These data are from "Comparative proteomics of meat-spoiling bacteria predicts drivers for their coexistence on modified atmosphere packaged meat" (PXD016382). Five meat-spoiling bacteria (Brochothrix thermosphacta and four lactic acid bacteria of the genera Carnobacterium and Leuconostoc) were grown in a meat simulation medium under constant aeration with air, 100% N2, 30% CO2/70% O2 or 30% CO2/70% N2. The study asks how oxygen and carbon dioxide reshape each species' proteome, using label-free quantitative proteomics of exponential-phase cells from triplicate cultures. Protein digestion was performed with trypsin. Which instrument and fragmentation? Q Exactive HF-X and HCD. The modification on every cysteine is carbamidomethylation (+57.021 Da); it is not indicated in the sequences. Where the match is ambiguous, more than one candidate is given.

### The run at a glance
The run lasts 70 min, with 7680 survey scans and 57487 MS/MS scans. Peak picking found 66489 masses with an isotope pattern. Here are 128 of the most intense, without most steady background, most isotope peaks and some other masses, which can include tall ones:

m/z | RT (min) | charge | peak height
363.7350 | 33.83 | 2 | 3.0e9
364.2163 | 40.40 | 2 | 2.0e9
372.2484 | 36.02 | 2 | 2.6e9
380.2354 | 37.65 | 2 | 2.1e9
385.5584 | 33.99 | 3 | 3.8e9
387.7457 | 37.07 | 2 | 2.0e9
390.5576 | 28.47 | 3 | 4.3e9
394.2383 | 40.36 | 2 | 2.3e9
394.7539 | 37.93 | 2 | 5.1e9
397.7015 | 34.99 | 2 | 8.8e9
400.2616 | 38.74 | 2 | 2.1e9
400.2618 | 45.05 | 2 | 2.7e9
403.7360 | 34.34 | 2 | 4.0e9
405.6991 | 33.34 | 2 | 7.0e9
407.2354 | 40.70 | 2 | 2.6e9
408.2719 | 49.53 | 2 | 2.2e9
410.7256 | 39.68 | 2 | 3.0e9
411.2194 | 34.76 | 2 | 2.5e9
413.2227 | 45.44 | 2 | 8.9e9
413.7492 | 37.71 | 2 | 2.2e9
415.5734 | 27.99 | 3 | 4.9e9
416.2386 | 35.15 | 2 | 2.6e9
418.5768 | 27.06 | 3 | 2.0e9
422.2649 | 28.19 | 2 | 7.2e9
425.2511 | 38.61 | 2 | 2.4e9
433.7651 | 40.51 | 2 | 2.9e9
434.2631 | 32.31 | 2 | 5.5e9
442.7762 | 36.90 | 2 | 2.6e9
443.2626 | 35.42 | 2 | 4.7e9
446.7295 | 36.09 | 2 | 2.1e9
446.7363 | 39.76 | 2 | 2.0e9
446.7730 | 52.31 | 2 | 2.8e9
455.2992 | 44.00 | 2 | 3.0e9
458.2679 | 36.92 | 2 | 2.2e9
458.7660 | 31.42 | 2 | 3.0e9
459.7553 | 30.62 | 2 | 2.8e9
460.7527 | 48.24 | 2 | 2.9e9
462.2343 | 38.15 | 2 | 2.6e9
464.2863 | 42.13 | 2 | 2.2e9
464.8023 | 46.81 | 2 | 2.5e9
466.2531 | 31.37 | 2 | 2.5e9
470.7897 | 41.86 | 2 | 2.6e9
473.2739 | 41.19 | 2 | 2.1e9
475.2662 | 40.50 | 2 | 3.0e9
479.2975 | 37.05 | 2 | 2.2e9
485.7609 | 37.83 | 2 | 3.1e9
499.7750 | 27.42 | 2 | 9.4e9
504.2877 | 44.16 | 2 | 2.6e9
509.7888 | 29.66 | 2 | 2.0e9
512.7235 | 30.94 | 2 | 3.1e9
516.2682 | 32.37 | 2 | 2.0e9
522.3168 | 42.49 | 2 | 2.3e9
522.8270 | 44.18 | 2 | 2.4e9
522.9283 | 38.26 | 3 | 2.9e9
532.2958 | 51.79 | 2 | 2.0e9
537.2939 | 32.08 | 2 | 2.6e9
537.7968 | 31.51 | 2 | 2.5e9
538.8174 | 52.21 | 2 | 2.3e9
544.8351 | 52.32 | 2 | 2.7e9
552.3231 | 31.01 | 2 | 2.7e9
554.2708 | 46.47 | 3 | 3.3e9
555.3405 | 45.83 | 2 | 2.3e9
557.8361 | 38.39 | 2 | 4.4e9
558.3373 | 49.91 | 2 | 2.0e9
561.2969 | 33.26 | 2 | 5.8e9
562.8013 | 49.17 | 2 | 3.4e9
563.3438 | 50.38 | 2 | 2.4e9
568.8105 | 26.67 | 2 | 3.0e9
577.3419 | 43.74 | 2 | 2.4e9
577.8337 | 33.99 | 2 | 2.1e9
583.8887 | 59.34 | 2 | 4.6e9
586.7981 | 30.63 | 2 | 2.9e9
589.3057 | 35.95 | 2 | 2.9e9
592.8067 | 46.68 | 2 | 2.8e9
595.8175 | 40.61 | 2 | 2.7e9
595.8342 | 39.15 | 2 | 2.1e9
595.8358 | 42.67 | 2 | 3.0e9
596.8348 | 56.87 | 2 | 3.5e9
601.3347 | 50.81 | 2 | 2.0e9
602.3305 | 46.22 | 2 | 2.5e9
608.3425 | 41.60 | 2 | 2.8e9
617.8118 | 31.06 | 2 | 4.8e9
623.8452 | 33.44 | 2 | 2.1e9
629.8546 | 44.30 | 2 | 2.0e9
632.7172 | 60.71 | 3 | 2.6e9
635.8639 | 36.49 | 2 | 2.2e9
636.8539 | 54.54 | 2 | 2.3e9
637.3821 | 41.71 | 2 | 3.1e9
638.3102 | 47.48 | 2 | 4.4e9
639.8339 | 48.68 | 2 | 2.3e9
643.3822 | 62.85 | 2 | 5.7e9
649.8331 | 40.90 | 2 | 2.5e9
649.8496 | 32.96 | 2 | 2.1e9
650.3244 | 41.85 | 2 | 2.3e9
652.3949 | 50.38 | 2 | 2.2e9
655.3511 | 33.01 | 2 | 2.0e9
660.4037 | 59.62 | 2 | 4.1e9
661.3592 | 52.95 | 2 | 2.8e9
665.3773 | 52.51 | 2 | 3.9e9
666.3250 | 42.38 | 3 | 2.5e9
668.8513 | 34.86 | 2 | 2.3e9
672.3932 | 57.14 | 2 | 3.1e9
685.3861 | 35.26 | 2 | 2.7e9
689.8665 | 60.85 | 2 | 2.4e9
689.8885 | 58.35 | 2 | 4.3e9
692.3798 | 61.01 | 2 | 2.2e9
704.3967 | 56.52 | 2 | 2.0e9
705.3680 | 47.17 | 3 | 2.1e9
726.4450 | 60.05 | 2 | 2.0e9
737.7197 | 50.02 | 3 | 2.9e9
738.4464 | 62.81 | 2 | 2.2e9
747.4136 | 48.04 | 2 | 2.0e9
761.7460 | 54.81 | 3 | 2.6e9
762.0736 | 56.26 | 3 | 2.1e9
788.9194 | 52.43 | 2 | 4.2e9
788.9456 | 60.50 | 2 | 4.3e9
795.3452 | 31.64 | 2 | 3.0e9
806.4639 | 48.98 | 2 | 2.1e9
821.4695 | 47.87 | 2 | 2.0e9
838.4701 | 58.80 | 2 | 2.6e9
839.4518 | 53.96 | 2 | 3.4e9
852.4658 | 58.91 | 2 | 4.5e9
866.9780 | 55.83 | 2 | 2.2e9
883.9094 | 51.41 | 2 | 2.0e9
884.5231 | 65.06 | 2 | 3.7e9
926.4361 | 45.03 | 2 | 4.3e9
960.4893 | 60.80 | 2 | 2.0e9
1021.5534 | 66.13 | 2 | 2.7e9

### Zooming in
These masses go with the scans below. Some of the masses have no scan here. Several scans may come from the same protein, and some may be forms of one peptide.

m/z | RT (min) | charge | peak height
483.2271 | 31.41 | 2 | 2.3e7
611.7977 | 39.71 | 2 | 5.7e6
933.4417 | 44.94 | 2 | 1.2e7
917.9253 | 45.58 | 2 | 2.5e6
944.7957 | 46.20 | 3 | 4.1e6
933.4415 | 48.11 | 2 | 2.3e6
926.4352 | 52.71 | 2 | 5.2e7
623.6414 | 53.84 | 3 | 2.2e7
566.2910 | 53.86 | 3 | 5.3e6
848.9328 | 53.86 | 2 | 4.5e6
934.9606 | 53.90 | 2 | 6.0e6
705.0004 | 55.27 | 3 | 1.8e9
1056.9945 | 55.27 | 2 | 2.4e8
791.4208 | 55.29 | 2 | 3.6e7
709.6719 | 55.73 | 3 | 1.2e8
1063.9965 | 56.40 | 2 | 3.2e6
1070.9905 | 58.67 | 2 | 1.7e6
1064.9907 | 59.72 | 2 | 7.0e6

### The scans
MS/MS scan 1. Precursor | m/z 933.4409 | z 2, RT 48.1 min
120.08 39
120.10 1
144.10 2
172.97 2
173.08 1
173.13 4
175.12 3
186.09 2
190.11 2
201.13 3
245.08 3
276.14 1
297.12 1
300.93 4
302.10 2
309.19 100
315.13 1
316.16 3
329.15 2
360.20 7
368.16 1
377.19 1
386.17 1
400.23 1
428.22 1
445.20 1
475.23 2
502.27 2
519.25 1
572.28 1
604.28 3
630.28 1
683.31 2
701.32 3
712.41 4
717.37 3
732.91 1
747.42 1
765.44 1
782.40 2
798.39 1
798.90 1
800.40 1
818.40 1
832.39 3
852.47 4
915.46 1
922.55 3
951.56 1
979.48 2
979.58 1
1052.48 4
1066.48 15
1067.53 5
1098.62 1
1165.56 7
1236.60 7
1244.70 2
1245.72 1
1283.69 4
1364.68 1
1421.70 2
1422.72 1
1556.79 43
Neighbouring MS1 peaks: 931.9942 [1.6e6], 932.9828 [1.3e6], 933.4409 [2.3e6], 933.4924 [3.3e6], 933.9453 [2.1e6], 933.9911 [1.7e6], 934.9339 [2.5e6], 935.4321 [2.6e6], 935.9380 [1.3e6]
What it could be: unidentified

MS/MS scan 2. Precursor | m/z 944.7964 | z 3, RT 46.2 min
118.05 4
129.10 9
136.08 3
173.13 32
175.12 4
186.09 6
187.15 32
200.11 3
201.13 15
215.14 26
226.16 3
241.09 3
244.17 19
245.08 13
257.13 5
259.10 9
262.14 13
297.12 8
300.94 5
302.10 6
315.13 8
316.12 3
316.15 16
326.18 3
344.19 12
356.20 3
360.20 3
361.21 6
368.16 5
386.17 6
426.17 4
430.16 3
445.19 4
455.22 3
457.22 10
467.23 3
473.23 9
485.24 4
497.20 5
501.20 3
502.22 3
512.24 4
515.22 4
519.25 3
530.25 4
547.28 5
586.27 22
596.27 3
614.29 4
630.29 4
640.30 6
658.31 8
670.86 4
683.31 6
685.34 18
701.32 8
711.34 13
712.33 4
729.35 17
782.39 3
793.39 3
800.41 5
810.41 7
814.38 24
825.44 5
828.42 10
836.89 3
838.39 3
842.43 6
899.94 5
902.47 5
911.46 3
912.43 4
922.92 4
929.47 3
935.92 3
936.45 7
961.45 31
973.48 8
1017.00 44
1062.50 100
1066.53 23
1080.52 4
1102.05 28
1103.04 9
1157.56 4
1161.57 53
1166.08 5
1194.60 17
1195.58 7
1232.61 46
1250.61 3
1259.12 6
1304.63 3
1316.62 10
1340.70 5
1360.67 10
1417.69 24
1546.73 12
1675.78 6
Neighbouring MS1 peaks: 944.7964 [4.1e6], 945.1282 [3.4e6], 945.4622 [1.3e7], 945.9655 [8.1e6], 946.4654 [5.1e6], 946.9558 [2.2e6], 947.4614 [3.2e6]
What it could be:
1. SLDEGQAVSFDVEDGQRGPQAAN[Deamidated]VVKD, probability 0.85
Source protein: Cold-shock protein (cspC, A0A1D2KNC0)
Interpreted peaks:
ion	m/z
a2	173.13
b2	201.13
internal GQA	257.13
y2	262.14
internal EGQ-H2O	297.12
internal DEG	302.10
internal EGQ	315.13
b3	316.15
y3-NH3	344.19
internal GQAV	356.20
y3	361.21
internal EGQA	386.17
internal DEGQ	430.16
internal DGQR	457.22
b5	502.22
b6	630.29
y13 2+	670.86
b7-H2O	683.31
b7	701.32
y8-NH3	828.42
y16 2+	842.43
y17 2+	899.94
y18 2+	973.48
y19 2+	1017.00
y20 2+	1066.53
y21 2+	1102.05
y22-NH3 2+	1157.56
y22 2+	1166.08
y23 2+	1194.60
y24-NH3 2+	1250.61
y24 2+	1259.12
y25 2+	1316.62
y13	1340.70

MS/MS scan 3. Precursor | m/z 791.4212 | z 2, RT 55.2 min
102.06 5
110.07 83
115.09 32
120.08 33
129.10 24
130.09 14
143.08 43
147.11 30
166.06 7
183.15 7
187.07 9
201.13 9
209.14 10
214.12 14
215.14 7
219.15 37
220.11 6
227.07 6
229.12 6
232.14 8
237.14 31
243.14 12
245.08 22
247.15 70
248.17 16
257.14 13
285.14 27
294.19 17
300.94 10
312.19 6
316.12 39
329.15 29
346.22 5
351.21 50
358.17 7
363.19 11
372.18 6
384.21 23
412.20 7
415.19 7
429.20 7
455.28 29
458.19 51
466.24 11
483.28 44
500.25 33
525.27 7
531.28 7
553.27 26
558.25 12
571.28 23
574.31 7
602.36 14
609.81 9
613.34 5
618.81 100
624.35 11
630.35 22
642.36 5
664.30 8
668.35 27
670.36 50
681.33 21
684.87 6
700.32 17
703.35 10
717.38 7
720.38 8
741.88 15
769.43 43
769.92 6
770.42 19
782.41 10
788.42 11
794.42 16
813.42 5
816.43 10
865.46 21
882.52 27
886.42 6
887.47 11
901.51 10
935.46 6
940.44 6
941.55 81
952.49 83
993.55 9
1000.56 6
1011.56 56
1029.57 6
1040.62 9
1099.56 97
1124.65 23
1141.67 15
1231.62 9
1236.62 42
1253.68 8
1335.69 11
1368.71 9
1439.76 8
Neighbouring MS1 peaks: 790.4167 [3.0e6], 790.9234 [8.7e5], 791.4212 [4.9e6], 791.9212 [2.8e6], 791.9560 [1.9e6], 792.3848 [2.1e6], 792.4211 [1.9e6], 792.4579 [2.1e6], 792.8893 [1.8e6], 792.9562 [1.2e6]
What it could be:
1. VFVHFSAIQSDGFK, probability 0.99
Source protein: Cold-shock protein (cspC, A0A1D2KNC0)
Interpreted peaks:
ion	m/z
immonium H	110.07
immonium F	120.08
y1-H2O	129.10
y1-NH3	130.09
y1	147.11
internal VH-CO	209.14
a2	219.15
internal VH	237.14
b2	247.15
internal HF-CO	257.14
internal HF	285.14
y2	294.19
b3	346.22
y3	351.21
internal FVH	384.21
a4	455.28
y4	466.24
b4	483.28
internal FVHF	531.28
y5	553.27
a5	602.36
y11-H2O 2+	609.81
y11 2+	618.81
b5	630.35
y6-NH3	664.30
y12 2+	668.35
y6	681.33
b6	717.38
y13 2+	741.88
precursor-H2O 2+	782.41
b7	788.42
y7	794.42
y8	865.46
b8	901.51
y9-NH3	935.46
y9	952.49
b9-H2O	1011.56
b9	1029.57
y10	1099.56
b11	1231.62
y11	1236.62
y12	1335.69

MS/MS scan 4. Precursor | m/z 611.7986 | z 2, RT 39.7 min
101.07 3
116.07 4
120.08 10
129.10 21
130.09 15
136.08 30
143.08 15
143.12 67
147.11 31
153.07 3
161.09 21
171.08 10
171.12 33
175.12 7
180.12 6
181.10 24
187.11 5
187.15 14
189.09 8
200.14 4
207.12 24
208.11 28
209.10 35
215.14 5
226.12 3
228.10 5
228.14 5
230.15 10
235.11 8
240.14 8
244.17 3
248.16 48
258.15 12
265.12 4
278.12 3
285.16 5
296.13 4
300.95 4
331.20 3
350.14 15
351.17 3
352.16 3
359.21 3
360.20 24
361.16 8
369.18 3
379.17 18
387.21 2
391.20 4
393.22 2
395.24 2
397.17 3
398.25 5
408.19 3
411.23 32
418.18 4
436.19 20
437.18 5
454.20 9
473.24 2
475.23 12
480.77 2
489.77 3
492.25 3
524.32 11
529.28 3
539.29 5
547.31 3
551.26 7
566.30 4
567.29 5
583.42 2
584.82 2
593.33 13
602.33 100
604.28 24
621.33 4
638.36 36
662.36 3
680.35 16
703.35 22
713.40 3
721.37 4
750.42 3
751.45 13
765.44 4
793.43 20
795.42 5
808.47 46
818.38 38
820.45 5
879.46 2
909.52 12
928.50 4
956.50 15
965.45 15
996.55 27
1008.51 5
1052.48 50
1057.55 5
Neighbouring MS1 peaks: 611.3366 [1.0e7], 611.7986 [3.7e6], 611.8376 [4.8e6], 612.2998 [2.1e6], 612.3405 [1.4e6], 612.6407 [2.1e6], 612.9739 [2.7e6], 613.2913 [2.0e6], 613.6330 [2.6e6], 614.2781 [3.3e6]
What it could be:
1. AVSFDVEDGQR, probability 0.99
Source protein: Cold-shock protein (cspC, A0A1D2KNC0)
Interpreted peaks:
ion	m/z
immonium Q	101.07
immonium F	120.08
a2	143.12
b2	171.12
y1	175.12
a3	230.15
b3-H2O	240.14
b3	258.15
internal SFD	350.14
y3	360.20
b4-H2O	387.21
y4	475.23
y5	604.28
y6	703.35
y7	818.38
y8	965.45
y9	1052.48

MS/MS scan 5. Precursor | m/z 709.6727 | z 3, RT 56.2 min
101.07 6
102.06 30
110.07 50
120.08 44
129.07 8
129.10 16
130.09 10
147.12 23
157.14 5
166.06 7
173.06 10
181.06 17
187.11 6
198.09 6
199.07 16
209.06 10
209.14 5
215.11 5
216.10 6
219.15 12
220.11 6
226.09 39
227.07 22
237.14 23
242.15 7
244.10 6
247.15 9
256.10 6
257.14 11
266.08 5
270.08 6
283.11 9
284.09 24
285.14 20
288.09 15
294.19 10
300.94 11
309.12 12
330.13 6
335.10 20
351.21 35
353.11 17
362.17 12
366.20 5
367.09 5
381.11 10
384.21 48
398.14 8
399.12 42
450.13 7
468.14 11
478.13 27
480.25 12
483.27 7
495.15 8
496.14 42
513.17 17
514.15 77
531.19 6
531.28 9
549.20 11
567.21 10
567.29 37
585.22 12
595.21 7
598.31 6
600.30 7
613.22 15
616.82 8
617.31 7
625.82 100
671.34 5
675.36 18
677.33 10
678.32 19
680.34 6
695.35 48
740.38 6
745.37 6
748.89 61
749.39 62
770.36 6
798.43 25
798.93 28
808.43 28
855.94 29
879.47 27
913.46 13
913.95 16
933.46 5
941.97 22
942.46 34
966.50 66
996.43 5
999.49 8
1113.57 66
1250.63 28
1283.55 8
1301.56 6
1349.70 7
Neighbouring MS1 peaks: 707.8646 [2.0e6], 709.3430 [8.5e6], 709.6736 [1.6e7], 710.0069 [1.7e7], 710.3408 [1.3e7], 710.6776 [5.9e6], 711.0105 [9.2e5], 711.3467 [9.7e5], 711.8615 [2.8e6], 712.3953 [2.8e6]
What it could be: no peptide assigned

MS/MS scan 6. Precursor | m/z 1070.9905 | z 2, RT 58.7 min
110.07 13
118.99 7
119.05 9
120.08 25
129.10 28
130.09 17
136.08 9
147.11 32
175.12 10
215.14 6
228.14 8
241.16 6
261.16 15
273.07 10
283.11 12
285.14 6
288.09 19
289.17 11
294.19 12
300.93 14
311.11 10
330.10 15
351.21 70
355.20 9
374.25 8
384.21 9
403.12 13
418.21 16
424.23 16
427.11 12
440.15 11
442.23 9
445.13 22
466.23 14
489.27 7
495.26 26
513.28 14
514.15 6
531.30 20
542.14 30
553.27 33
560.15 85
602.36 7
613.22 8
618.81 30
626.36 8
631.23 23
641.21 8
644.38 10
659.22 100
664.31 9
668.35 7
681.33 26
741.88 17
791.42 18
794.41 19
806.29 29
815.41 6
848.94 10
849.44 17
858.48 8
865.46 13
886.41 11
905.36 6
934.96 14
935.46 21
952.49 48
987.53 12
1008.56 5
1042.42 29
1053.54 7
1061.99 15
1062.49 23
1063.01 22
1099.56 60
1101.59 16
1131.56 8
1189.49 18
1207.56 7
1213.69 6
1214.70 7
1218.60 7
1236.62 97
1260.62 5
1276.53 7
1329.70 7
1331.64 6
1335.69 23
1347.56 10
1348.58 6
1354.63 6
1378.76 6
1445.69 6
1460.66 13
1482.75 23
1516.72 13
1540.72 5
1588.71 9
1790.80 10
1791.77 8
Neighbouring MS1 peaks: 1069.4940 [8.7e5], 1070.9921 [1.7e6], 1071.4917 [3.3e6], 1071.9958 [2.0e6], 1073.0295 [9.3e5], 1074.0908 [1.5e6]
Compared with scan 3, the neutral mass is about 559.14 Da heavier. The peaks in common include that scan's y8, y9, y10, y11, y11 2+, y12, y12 2+ and y13 2+. Moved by the same mass: that scan's b2 to 806.29 (b7 here), b3 to 905.36 (b8 here), b4 to 1042.42 (b9 here), b5 to 1189.49 (b10 here), b6 to 1276.53 (b11 here).
What it could be:
1. [Formyl]-EDGDDVFVHFSAIQSDGFK, probability 0.90
Source protein: Cold-shock protein (cspC, A0A1D2KNC0)
Interpreted peaks:
ion	m/z
immonium H	110.07
immonium F	120.08
y1-H2O	129.10
y1-NH3	130.09
y1	147.11
b2	273.07
internal HF	285.14
internal DGD	288.09
y2	294.19
b3	330.10
y3	351.21
internal FVH	384.21
internal DGDD	403.12
b4-H2O	427.11
b4	445.13
y4	466.23
b5-H2O	542.14
y5	553.27
b5	560.15
y11 2+	618.81
a6	631.23
b6-H2O	641.21
b6	659.22
y6-NH3	664.31
y12 2+	668.35
y6	681.33
y13 2+	741.88
y14 2+	791.42
y7	794.41
b7	806.29
y15 2+	848.94
y15 2+ M+1	849.44
y8	865.46
b8	905.36
y17 2+	934.96
y9-NH3	935.46
y9	952.49
b9	1042.42
precursor-H2O 2+	1061.99
precursor-H2O 2+ M+1	1062.49
y10	1099.56
b10	1189.49
y11-H2O	1218.60
y11	1236.62
b11	1276.53
y12	1335.69
b12	1347.56
b13	1460.66
y13	1482.75
b14	1588.71

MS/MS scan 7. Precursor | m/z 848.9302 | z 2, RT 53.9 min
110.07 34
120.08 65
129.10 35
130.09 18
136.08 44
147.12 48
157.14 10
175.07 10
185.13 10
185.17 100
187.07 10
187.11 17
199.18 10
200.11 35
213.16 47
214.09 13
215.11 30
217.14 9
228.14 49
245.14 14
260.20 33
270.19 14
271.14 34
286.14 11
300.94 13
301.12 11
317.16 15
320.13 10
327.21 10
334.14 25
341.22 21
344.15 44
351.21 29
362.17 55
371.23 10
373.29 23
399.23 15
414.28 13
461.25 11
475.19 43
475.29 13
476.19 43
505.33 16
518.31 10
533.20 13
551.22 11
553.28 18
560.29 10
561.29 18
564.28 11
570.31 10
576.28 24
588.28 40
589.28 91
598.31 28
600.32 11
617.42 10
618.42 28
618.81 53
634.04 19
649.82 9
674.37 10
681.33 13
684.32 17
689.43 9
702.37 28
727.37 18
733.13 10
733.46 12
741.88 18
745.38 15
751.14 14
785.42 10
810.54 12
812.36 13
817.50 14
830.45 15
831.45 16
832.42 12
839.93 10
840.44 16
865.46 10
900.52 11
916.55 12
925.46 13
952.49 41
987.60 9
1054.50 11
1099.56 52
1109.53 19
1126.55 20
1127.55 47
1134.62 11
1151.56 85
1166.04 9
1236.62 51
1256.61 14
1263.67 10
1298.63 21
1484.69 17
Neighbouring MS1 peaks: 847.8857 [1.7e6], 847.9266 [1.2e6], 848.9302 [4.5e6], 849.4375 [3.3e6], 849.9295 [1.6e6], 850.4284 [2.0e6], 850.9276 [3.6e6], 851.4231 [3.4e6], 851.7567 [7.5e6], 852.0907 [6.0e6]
Relative to scan 3, this peptide measures about 115.02 Da heavier. Shared peaks include that scan's y5, y6, y8, y9, y10, y11, y11 2+ and y13 2+. Moved by the same mass: that scan's b4 to 598.31 (b5 here), b5 to 745.38 (b6 here), b6 to 832.42 (b7 here).
What it could be:
1. DVFVHFSAIQSDGFK, probability 0.99
Source protein: Cold-shock protein (cspC, A0A1D2KNC0)
Interpreted peaks:
ion	m/z
immonium H	110.07
immonium F	120.08
y1-H2O	129.10
y1-NH3	130.09
y1	147.12
a2	187.11
b2	215.11
internal DGF	320.13
y3	351.21
b4	461.25
y5	553.28
b5	598.31
y11 2+	618.81
y6	681.33
b6-H2O	727.37
y13 2+	741.88
b6	745.38
b7	832.42
precursor-H2O 2+	839.93
y8	865.46
y9	952.49
y10	1099.56
y11	1236.62

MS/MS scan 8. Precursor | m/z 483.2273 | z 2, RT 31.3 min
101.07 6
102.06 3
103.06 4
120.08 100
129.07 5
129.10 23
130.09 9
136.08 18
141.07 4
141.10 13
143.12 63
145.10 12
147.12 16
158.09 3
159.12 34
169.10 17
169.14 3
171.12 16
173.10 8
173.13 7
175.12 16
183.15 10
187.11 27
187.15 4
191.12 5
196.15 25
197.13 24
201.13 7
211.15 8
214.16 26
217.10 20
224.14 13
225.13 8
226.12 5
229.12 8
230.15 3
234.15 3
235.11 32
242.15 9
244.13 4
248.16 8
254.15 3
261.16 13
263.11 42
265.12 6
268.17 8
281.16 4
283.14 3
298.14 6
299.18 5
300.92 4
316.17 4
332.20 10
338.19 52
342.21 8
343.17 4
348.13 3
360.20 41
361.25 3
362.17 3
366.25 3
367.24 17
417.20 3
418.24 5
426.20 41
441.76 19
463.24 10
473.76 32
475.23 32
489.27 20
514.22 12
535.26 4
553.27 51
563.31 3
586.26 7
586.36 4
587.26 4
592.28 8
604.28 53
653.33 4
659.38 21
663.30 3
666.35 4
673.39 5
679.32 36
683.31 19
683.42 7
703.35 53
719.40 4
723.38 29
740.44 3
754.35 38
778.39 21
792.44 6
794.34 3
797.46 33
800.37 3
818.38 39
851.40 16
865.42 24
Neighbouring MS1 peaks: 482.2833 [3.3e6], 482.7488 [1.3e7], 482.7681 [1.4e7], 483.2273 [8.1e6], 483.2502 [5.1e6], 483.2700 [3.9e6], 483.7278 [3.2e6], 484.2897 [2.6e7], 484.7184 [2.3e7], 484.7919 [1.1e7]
Compared with scan 4, this peptide measures about 257.14 Da lighter. Recurring here: that scan's y1, y3, y4, y5, y6 and y7.
What it could be:
1. FDVEDGQR, probability 0.99
Source protein: Cold-shock protein (cspC, A0A1D2KNC0)
Interpreted peaks:
ion	m/z
immonium Q	101.07
immonium E	102.06
immonium F	120.08
y1-NH3	158.09
y1	175.12
a2	235.11
b2	263.11
y3	360.20
b3	362.17
y4	475.23
y5-H2O	586.26
y5	604.28
y6	703.35
y7-H2O	800.37
y7	818.38

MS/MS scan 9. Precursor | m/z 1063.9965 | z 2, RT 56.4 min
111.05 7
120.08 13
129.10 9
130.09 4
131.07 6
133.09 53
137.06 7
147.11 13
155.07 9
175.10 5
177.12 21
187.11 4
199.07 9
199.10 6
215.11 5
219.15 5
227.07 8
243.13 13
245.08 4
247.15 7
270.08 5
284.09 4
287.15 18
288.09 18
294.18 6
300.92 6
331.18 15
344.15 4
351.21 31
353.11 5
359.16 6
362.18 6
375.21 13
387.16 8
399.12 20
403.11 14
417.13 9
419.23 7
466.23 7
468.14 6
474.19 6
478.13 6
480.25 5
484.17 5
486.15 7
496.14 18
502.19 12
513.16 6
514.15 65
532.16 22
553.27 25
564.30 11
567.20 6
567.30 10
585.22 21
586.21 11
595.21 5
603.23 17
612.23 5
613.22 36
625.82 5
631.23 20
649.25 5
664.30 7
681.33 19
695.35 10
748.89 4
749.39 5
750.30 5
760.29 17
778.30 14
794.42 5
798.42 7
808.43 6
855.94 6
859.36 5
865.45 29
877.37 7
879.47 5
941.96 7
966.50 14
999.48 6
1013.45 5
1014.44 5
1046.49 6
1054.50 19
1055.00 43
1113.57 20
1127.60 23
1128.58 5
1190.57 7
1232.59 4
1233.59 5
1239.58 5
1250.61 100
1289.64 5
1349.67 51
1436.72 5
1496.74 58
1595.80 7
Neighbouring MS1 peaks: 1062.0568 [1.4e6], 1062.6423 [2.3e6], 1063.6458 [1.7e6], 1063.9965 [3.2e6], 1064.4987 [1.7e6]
What it could be: no peptide assigned

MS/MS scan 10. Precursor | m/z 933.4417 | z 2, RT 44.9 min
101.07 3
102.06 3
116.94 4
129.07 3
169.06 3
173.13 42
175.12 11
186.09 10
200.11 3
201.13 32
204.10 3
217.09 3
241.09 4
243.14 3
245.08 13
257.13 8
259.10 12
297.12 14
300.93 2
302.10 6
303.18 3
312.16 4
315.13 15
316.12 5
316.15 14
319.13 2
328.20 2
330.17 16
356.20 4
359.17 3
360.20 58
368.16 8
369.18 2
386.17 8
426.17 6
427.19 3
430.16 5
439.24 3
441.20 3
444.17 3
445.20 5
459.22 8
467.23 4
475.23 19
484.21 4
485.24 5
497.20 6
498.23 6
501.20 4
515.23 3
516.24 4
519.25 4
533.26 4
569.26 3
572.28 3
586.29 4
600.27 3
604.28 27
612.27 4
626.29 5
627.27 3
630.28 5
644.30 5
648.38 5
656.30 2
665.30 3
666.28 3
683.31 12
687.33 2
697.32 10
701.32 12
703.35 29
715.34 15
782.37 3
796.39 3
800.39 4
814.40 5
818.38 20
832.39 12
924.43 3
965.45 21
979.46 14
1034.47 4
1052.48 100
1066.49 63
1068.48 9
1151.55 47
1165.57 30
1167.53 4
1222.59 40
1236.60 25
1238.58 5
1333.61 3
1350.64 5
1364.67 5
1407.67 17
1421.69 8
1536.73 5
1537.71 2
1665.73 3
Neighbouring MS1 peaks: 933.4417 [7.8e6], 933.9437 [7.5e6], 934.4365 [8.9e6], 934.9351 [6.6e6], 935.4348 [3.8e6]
What it could be: unassigned

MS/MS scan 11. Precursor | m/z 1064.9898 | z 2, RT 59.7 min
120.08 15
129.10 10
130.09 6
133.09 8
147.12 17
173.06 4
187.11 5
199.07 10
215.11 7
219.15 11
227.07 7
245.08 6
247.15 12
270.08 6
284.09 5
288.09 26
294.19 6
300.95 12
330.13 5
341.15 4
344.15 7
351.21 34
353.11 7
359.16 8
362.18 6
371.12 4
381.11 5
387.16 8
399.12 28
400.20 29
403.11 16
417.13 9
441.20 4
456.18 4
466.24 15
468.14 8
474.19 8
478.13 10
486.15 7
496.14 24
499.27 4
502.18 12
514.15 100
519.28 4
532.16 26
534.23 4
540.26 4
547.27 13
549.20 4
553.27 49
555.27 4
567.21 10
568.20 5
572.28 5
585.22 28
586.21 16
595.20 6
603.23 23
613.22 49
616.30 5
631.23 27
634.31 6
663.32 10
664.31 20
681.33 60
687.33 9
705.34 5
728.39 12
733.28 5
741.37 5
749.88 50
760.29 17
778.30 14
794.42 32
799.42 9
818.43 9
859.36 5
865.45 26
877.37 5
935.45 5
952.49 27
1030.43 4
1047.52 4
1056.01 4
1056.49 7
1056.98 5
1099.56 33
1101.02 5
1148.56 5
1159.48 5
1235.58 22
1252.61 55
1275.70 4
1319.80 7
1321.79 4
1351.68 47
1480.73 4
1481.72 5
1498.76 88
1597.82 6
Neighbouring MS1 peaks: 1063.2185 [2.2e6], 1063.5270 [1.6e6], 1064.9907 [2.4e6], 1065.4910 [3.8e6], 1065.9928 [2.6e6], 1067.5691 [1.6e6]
Compared with scan 6, this peptide measures about 12.00 Da lighter. The peaks in common include scan 6's y3, y4, y5, y6, y7, y8, y9 and y10. Moved by the same mass: scan 6's b9 to 1030.43.
What it could be:
1. EDGDDVFVH[Oxidation]FSAIQSDGFK, probability 0.90
Source protein: Cold-shock protein (cspC, A0A1D2KNC0)
Interpreted peaks:
ion	m/z
immonium F	120.08
y1-H2O	129.10
y1-NH3	130.09
y1	147.12
internal DG	173.06
internal DV-CO	187.11
internal DV	215.11
internal VF-CO	219.15
b2-H2O	227.07
b2	245.08
internal VF	247.15
b3-H2O	284.09
internal DGD	288.09
y2	294.19
internal DDV	330.13
y3	351.21
internal DVF	362.18
internal GDDV	387.16
b4-H2O	399.12
internal FVH[Oxidation]	400.20
internal DGDD	403.11
b4	417.13
y4	466.24
internal VFVH[Oxidation]	499.27
b5-H2O	514.15
b5	532.16
internal FVH[Oxidation]F	547.27
y5	553.27
a6	603.23
b6-H2O	613.22
b6	631.23
y6-H2O	663.32
y6-NH3	664.31
y6	681.33
y13-NH3 2+	741.37
y13 2+	749.88
b7-H2O	760.29
b7	778.30
y7	794.42
y14 2+	799.42
b8-H2O	859.36
y8	865.45
b8	877.37
y9-NH3	935.45
y9	952.49
b9	1030.43
y10	1099.56
b10-H2O	1159.48
y11-NH3	1235.58
y11	1252.61
y12	1351.68
y13-H2O	1480.73
y13-NH3	1481.72
y13	1498.76
y14	1597.82

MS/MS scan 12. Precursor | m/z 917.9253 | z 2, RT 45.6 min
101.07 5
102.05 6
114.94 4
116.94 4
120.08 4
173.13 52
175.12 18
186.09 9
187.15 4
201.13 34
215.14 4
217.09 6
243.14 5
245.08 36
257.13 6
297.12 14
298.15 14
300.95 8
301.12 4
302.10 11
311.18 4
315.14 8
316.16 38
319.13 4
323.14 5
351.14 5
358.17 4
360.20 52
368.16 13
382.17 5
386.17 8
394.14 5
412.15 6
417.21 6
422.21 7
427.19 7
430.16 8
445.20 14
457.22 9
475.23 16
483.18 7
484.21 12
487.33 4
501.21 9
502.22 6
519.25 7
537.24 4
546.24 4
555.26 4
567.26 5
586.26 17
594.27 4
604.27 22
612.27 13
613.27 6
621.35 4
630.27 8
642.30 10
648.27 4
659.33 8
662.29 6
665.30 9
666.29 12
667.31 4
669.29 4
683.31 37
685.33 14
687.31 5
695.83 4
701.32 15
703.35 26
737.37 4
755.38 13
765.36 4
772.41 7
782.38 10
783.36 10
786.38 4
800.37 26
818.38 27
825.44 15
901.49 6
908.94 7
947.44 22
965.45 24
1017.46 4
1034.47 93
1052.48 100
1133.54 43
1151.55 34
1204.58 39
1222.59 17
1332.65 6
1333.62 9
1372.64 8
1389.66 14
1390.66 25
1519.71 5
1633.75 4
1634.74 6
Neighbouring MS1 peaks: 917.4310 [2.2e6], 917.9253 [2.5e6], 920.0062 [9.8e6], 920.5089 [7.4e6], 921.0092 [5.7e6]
Compared with scan 4, the neutral mass is about 612.25 Da heavier. The peaks in common include scan 4's y1, y3, y4, y5, y6, y7, y8 and y9. Moved by the same mass: scan 4's b2 to 783.36 (b8 here).
What it could be:
1. SLDEGQ[Ammonia-loss]AVSFDVEDGQR, probability 0.75
Source protein: Cold-shock protein (cspC, A0A1D2KNC0), if the peptide is right
Interpreted peaks:
ion	m/z
immonium Q	101.07
immonium F	120.08
a2	173.13
y1	175.12
internal GQ	186.09
b2	201.13
internal DE-CO	217.09
internal DE	245.08
b3-H2O	298.15
internal DGQ	301.12
internal DEG	302.10
b3	316.16
y3	360.20
a4	417.21
b4-H2O	427.19
internal EDGQ	430.16
b4	445.20
y4-H2O	457.22
y4	475.23
b5-H2O	484.21
b5	502.22
y5-H2O	586.26
y5	604.27
b7-H2O	666.29
y12 2+	667.31
y6-H2O	685.33
y13-NH3 2+	687.31
y13 2+	695.83
y6	703.35
b8-H2O	765.36
b8	783.36
y7-H2O	800.37
y7	818.38
y8-H2O	947.44
y8	965.45
b10	1017.46
y9-H2O	1034.47
y9	1052.48
y10-H2O	1133.54
y10	1151.55
y11-H2O	1204.58
y11	1222.59
y12	1333.62
y13-H2O	1372.64
y13	1390.66

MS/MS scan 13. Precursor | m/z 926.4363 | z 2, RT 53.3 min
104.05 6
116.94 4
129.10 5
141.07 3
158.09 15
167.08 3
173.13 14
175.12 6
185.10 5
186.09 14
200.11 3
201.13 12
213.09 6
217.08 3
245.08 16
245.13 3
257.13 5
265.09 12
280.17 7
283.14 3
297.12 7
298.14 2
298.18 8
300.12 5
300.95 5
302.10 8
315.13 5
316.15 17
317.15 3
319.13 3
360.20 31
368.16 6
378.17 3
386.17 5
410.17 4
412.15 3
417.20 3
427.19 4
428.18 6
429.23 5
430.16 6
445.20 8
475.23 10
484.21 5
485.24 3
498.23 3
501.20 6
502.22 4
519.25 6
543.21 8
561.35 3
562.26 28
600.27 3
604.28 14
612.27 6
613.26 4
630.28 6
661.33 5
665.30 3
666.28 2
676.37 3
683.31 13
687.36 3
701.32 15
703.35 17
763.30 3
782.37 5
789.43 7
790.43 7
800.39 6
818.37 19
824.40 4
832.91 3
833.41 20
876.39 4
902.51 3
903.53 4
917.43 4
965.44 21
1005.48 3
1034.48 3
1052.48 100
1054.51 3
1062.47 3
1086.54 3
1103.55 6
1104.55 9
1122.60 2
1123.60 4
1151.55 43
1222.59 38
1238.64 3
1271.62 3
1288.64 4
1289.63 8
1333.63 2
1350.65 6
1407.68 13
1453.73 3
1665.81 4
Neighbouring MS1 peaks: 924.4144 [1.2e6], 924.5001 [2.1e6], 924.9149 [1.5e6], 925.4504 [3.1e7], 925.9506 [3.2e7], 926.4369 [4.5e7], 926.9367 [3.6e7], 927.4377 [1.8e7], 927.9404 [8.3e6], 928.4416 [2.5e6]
Compared with scan 4, this peptide measures about 629.28 Da heavier. The peaks in common include scan 4's y1, y3, y4, y5, y6, y7, y8 and y9. Moved by the same mass: that scan's b2 to 800.39 (b8 here).
What it could be:
1. SLDEGQAVSFDVEDGQR, probability 0.99
Source protein: Cold-shock protein (cspC, A0A1D2KNC0)
Interpreted peaks:
ion	m/z
y1-NH3	158.09
a2	173.13
y1	175.12
internal GQ	186.09
internal QA	200.11
b2	201.13
internal DE-CO	217.08
internal DE	245.08
internal GQA	257.13
internal EGQ-H2O	297.12
b3-H2O	298.14
internal DEG	302.10
internal EGQ	315.13
b3	316.15
y3	360.20
internal EGQA	386.17
a4	417.20
b4-H2O	427.19
internal DEGQ	430.16
b4	445.20
y4	475.23
b5-H2O	484.21
b5	502.22
y5	604.28
b6-H2O	612.27
b6	630.28
b7-H2O	683.31
b7	701.32
y6	703.35
b8-H2O	782.37
b8	800.39
y7	818.37
precursor-H2O 2+	917.43
y8	965.44
y9	1052.48
y10	1151.55
y11	1222.59
y12-NH3	1333.63
y12	1350.65
y13	1407.68

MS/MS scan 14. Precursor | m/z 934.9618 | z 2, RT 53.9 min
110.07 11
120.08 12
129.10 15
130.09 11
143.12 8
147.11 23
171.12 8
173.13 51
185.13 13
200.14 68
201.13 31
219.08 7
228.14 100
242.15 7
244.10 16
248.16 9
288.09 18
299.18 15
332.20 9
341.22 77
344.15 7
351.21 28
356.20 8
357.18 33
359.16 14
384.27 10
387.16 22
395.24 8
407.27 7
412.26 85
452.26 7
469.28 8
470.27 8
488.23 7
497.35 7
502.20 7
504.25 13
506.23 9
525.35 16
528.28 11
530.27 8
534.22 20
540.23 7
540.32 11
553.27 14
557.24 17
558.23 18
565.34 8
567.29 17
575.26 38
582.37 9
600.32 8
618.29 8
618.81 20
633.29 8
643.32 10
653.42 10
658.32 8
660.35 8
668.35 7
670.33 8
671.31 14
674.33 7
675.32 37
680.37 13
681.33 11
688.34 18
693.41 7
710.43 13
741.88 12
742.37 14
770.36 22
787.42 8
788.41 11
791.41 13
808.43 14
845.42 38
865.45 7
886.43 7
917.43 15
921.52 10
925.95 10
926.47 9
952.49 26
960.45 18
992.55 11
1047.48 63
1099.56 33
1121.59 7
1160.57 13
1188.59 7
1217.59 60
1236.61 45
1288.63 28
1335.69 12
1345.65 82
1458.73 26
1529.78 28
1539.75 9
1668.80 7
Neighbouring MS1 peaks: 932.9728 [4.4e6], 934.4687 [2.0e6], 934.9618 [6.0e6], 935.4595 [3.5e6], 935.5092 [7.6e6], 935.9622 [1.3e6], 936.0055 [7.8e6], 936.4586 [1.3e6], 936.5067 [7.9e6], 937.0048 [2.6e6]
Relative to scan 7, the neutral mass is about 172.06 Da heavier. Shared peaks include scan 7's y5, y6, y8, y9, y10, y11, y11 2+ and y13 2+. Moved by the same mass: that scan's b5 to 770.36 (b7 here), b6 to 917.43 (b8 here).
What it could be:
1. GDDVFVHFSAIQSDGFK, probability 0.99
Source protein: Cold-shock protein (cspC, A0A1D2KNC0)
Interpreted peaks:
ion	m/z
immonium H	110.07
immonium F	120.08
y1-H2O	129.10
y1-NH3	130.09
y1	147.11
b3	288.09
y3	351.21
a4	359.16
b4	387.16
a5	506.23
b5	534.22
y5	553.27
y11 2+	618.81
b6	633.29
y12 2+	668.35
y6	681.33
y13 2+	741.88
b7	770.36
y14 2+	791.41
y8	865.45
b8	917.43
precursor-H2O 2+	925.95
y9	952.49
y10	1099.56
b11	1188.59
y11	1236.61
y12	1335.69

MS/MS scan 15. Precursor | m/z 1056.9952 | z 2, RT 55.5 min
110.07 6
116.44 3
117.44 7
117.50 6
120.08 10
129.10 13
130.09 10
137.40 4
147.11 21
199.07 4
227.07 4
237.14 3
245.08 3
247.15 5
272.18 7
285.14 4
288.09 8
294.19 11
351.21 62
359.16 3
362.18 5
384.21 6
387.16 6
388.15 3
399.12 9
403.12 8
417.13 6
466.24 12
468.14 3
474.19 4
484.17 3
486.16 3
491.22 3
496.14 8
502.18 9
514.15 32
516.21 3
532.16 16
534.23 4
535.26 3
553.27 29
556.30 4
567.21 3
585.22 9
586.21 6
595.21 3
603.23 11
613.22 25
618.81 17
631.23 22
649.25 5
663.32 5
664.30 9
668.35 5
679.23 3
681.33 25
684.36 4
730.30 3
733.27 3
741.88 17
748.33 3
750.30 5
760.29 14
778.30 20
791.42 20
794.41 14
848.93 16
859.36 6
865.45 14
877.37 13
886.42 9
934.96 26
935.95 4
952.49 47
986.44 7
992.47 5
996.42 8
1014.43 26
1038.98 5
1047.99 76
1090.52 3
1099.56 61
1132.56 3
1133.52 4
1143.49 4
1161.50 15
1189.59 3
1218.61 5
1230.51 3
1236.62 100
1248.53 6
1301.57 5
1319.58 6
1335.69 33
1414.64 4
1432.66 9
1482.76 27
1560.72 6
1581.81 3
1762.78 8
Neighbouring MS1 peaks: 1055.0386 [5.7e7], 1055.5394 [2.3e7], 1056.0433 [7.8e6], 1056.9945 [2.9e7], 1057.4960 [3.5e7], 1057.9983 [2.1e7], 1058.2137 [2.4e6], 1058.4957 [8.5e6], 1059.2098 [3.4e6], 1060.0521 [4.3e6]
Against scan 11, the neutral mass is about 15.99 Da lighter. Shared peaks include scan 11's y3, y4, y5, y6, y7, y8, y9 and y10. Shifted by that mass, divided by the ion's charge: that scan's b9 to 1014.43, y11 to 1236.62, y12 to 1335.69, y13 to 1482.76, y13 2+ to 741.88.
What it could be:
1. EDGDDVFVHFSAIQSDGFK, probability 0.99
Source protein: Cold-shock protein (cspC, A0A1D2KNC0)
Interpreted peaks:
ion	m/z
immonium H	110.07
immonium F	120.08
y1-H2O	129.10
y1-NH3	130.09
y1	147.11
b2-H2O	227.07
internal VH	237.14
b2	245.08
internal VF	247.15
internal HF	285.14
internal DGD	288.09
y2	294.19
y3	351.21
internal DVF	362.18
internal FVH	384.21
internal GDDV	387.16
internal QSDG	388.15
b4-H2O	399.12
internal DGDD	403.12
b4	417.13
y4	466.24
b5-H2O	514.15
b5	532.16
y5-H2O	535.26
y5	553.27
a6	603.23
b6-H2O	613.22
y11 2+	618.81
b6	631.23
y6-H2O	663.32
y6-NH3	664.30
y12 2+	668.35
y6	681.33
y13 2+	741.88
a7	750.30
b7-H2O	760.29
b7	778.30
y14 2+	791.42
y7	794.41
y15 2+	848.93
b8-H2O	859.36
y8	865.45
b8	877.37
y17 2+	934.96
y9	952.49
a9	986.44
y18 2+	992.47
b9-H2O	996.42
b9	1014.43
precursor-H2O 2+	1047.99
y10	1099.56
b10-H2O	1143.49
b10	1161.50
y11-H2O	1218.61
b11-H2O	1230.51
y11	1236.62
b11	1248.53
b12-H2O	1301.57
b12	1319.58
y12	1335.69
b13-H2O	1414.64
b13	1432.66
y13	1482.76
b14	1560.72
b16	1762.78

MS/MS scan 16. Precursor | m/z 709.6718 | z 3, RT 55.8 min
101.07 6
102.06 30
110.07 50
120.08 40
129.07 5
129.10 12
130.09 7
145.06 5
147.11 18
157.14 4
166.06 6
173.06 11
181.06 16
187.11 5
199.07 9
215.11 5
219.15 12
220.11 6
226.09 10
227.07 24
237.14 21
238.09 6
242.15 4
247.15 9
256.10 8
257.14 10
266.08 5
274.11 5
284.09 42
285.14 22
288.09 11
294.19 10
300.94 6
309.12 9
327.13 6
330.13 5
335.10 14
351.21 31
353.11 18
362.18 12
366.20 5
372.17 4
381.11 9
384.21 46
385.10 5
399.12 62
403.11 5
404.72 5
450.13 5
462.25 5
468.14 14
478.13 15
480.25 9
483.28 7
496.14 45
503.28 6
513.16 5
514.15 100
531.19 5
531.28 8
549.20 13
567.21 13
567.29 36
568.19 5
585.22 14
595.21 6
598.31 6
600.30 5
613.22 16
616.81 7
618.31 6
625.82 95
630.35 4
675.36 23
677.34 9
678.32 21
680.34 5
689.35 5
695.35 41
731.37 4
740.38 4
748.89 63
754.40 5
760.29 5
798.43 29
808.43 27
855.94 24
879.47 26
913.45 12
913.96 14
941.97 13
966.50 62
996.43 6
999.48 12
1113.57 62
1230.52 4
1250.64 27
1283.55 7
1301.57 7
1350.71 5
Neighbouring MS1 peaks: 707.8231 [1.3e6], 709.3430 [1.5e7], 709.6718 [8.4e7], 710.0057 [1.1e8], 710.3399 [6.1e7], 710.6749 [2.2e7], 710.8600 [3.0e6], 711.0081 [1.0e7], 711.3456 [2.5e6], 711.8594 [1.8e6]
What it could be: none found

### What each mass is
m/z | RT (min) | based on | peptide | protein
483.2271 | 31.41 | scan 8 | FDVEDGQR | cspC
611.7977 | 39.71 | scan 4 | AVSFDVEDGQR | cspC
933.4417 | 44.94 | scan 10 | unknown | -
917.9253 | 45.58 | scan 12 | SLDEGQ[Ammonia-loss]AVSFDVEDGQR (uncertain) | cspC, if the peptide is right
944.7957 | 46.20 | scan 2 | SLDEGQAVSFDVEDGQRGPQAAN[Deamidated]VVKD | cspC
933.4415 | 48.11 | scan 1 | unknown | -
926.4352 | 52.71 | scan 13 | SLDEGQAVSFDVEDGQR | cspC
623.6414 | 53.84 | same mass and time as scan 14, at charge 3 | GDDVFVHFSAIQSDGFK | cspC
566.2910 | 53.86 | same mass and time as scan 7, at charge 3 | DVFVHFSAIQSDGFK | cspC
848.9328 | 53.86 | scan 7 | DVFVHFSAIQSDGFK | cspC
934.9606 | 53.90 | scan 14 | GDDVFVHFSAIQSDGFK | cspC
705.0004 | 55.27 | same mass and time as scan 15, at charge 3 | EDGDDVFVHFSAIQSDGFK | cspC
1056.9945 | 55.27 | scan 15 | EDGDDVFVHFSAIQSDGFK | cspC
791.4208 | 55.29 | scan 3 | VFVHFSAIQSDGFK | cspC
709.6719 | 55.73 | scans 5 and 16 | unknown | -
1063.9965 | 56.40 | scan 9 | unknown | -
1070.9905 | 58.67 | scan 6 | [Formyl]-EDGDDVFVHFSAIQSDGFK | cspC
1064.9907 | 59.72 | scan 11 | EDGDDVFVH[Oxidation]FSAIQSDGFK | cspC

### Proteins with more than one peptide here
- Scans 2, 3, 4, 6, 7, 8, 11, 13, 14 and 15: 8 peptides of Cold-shock protein (cspC, A0A1D2KNC0). These scans cover residues 21-66 of its 66 residues. Scan 12 may belong here too.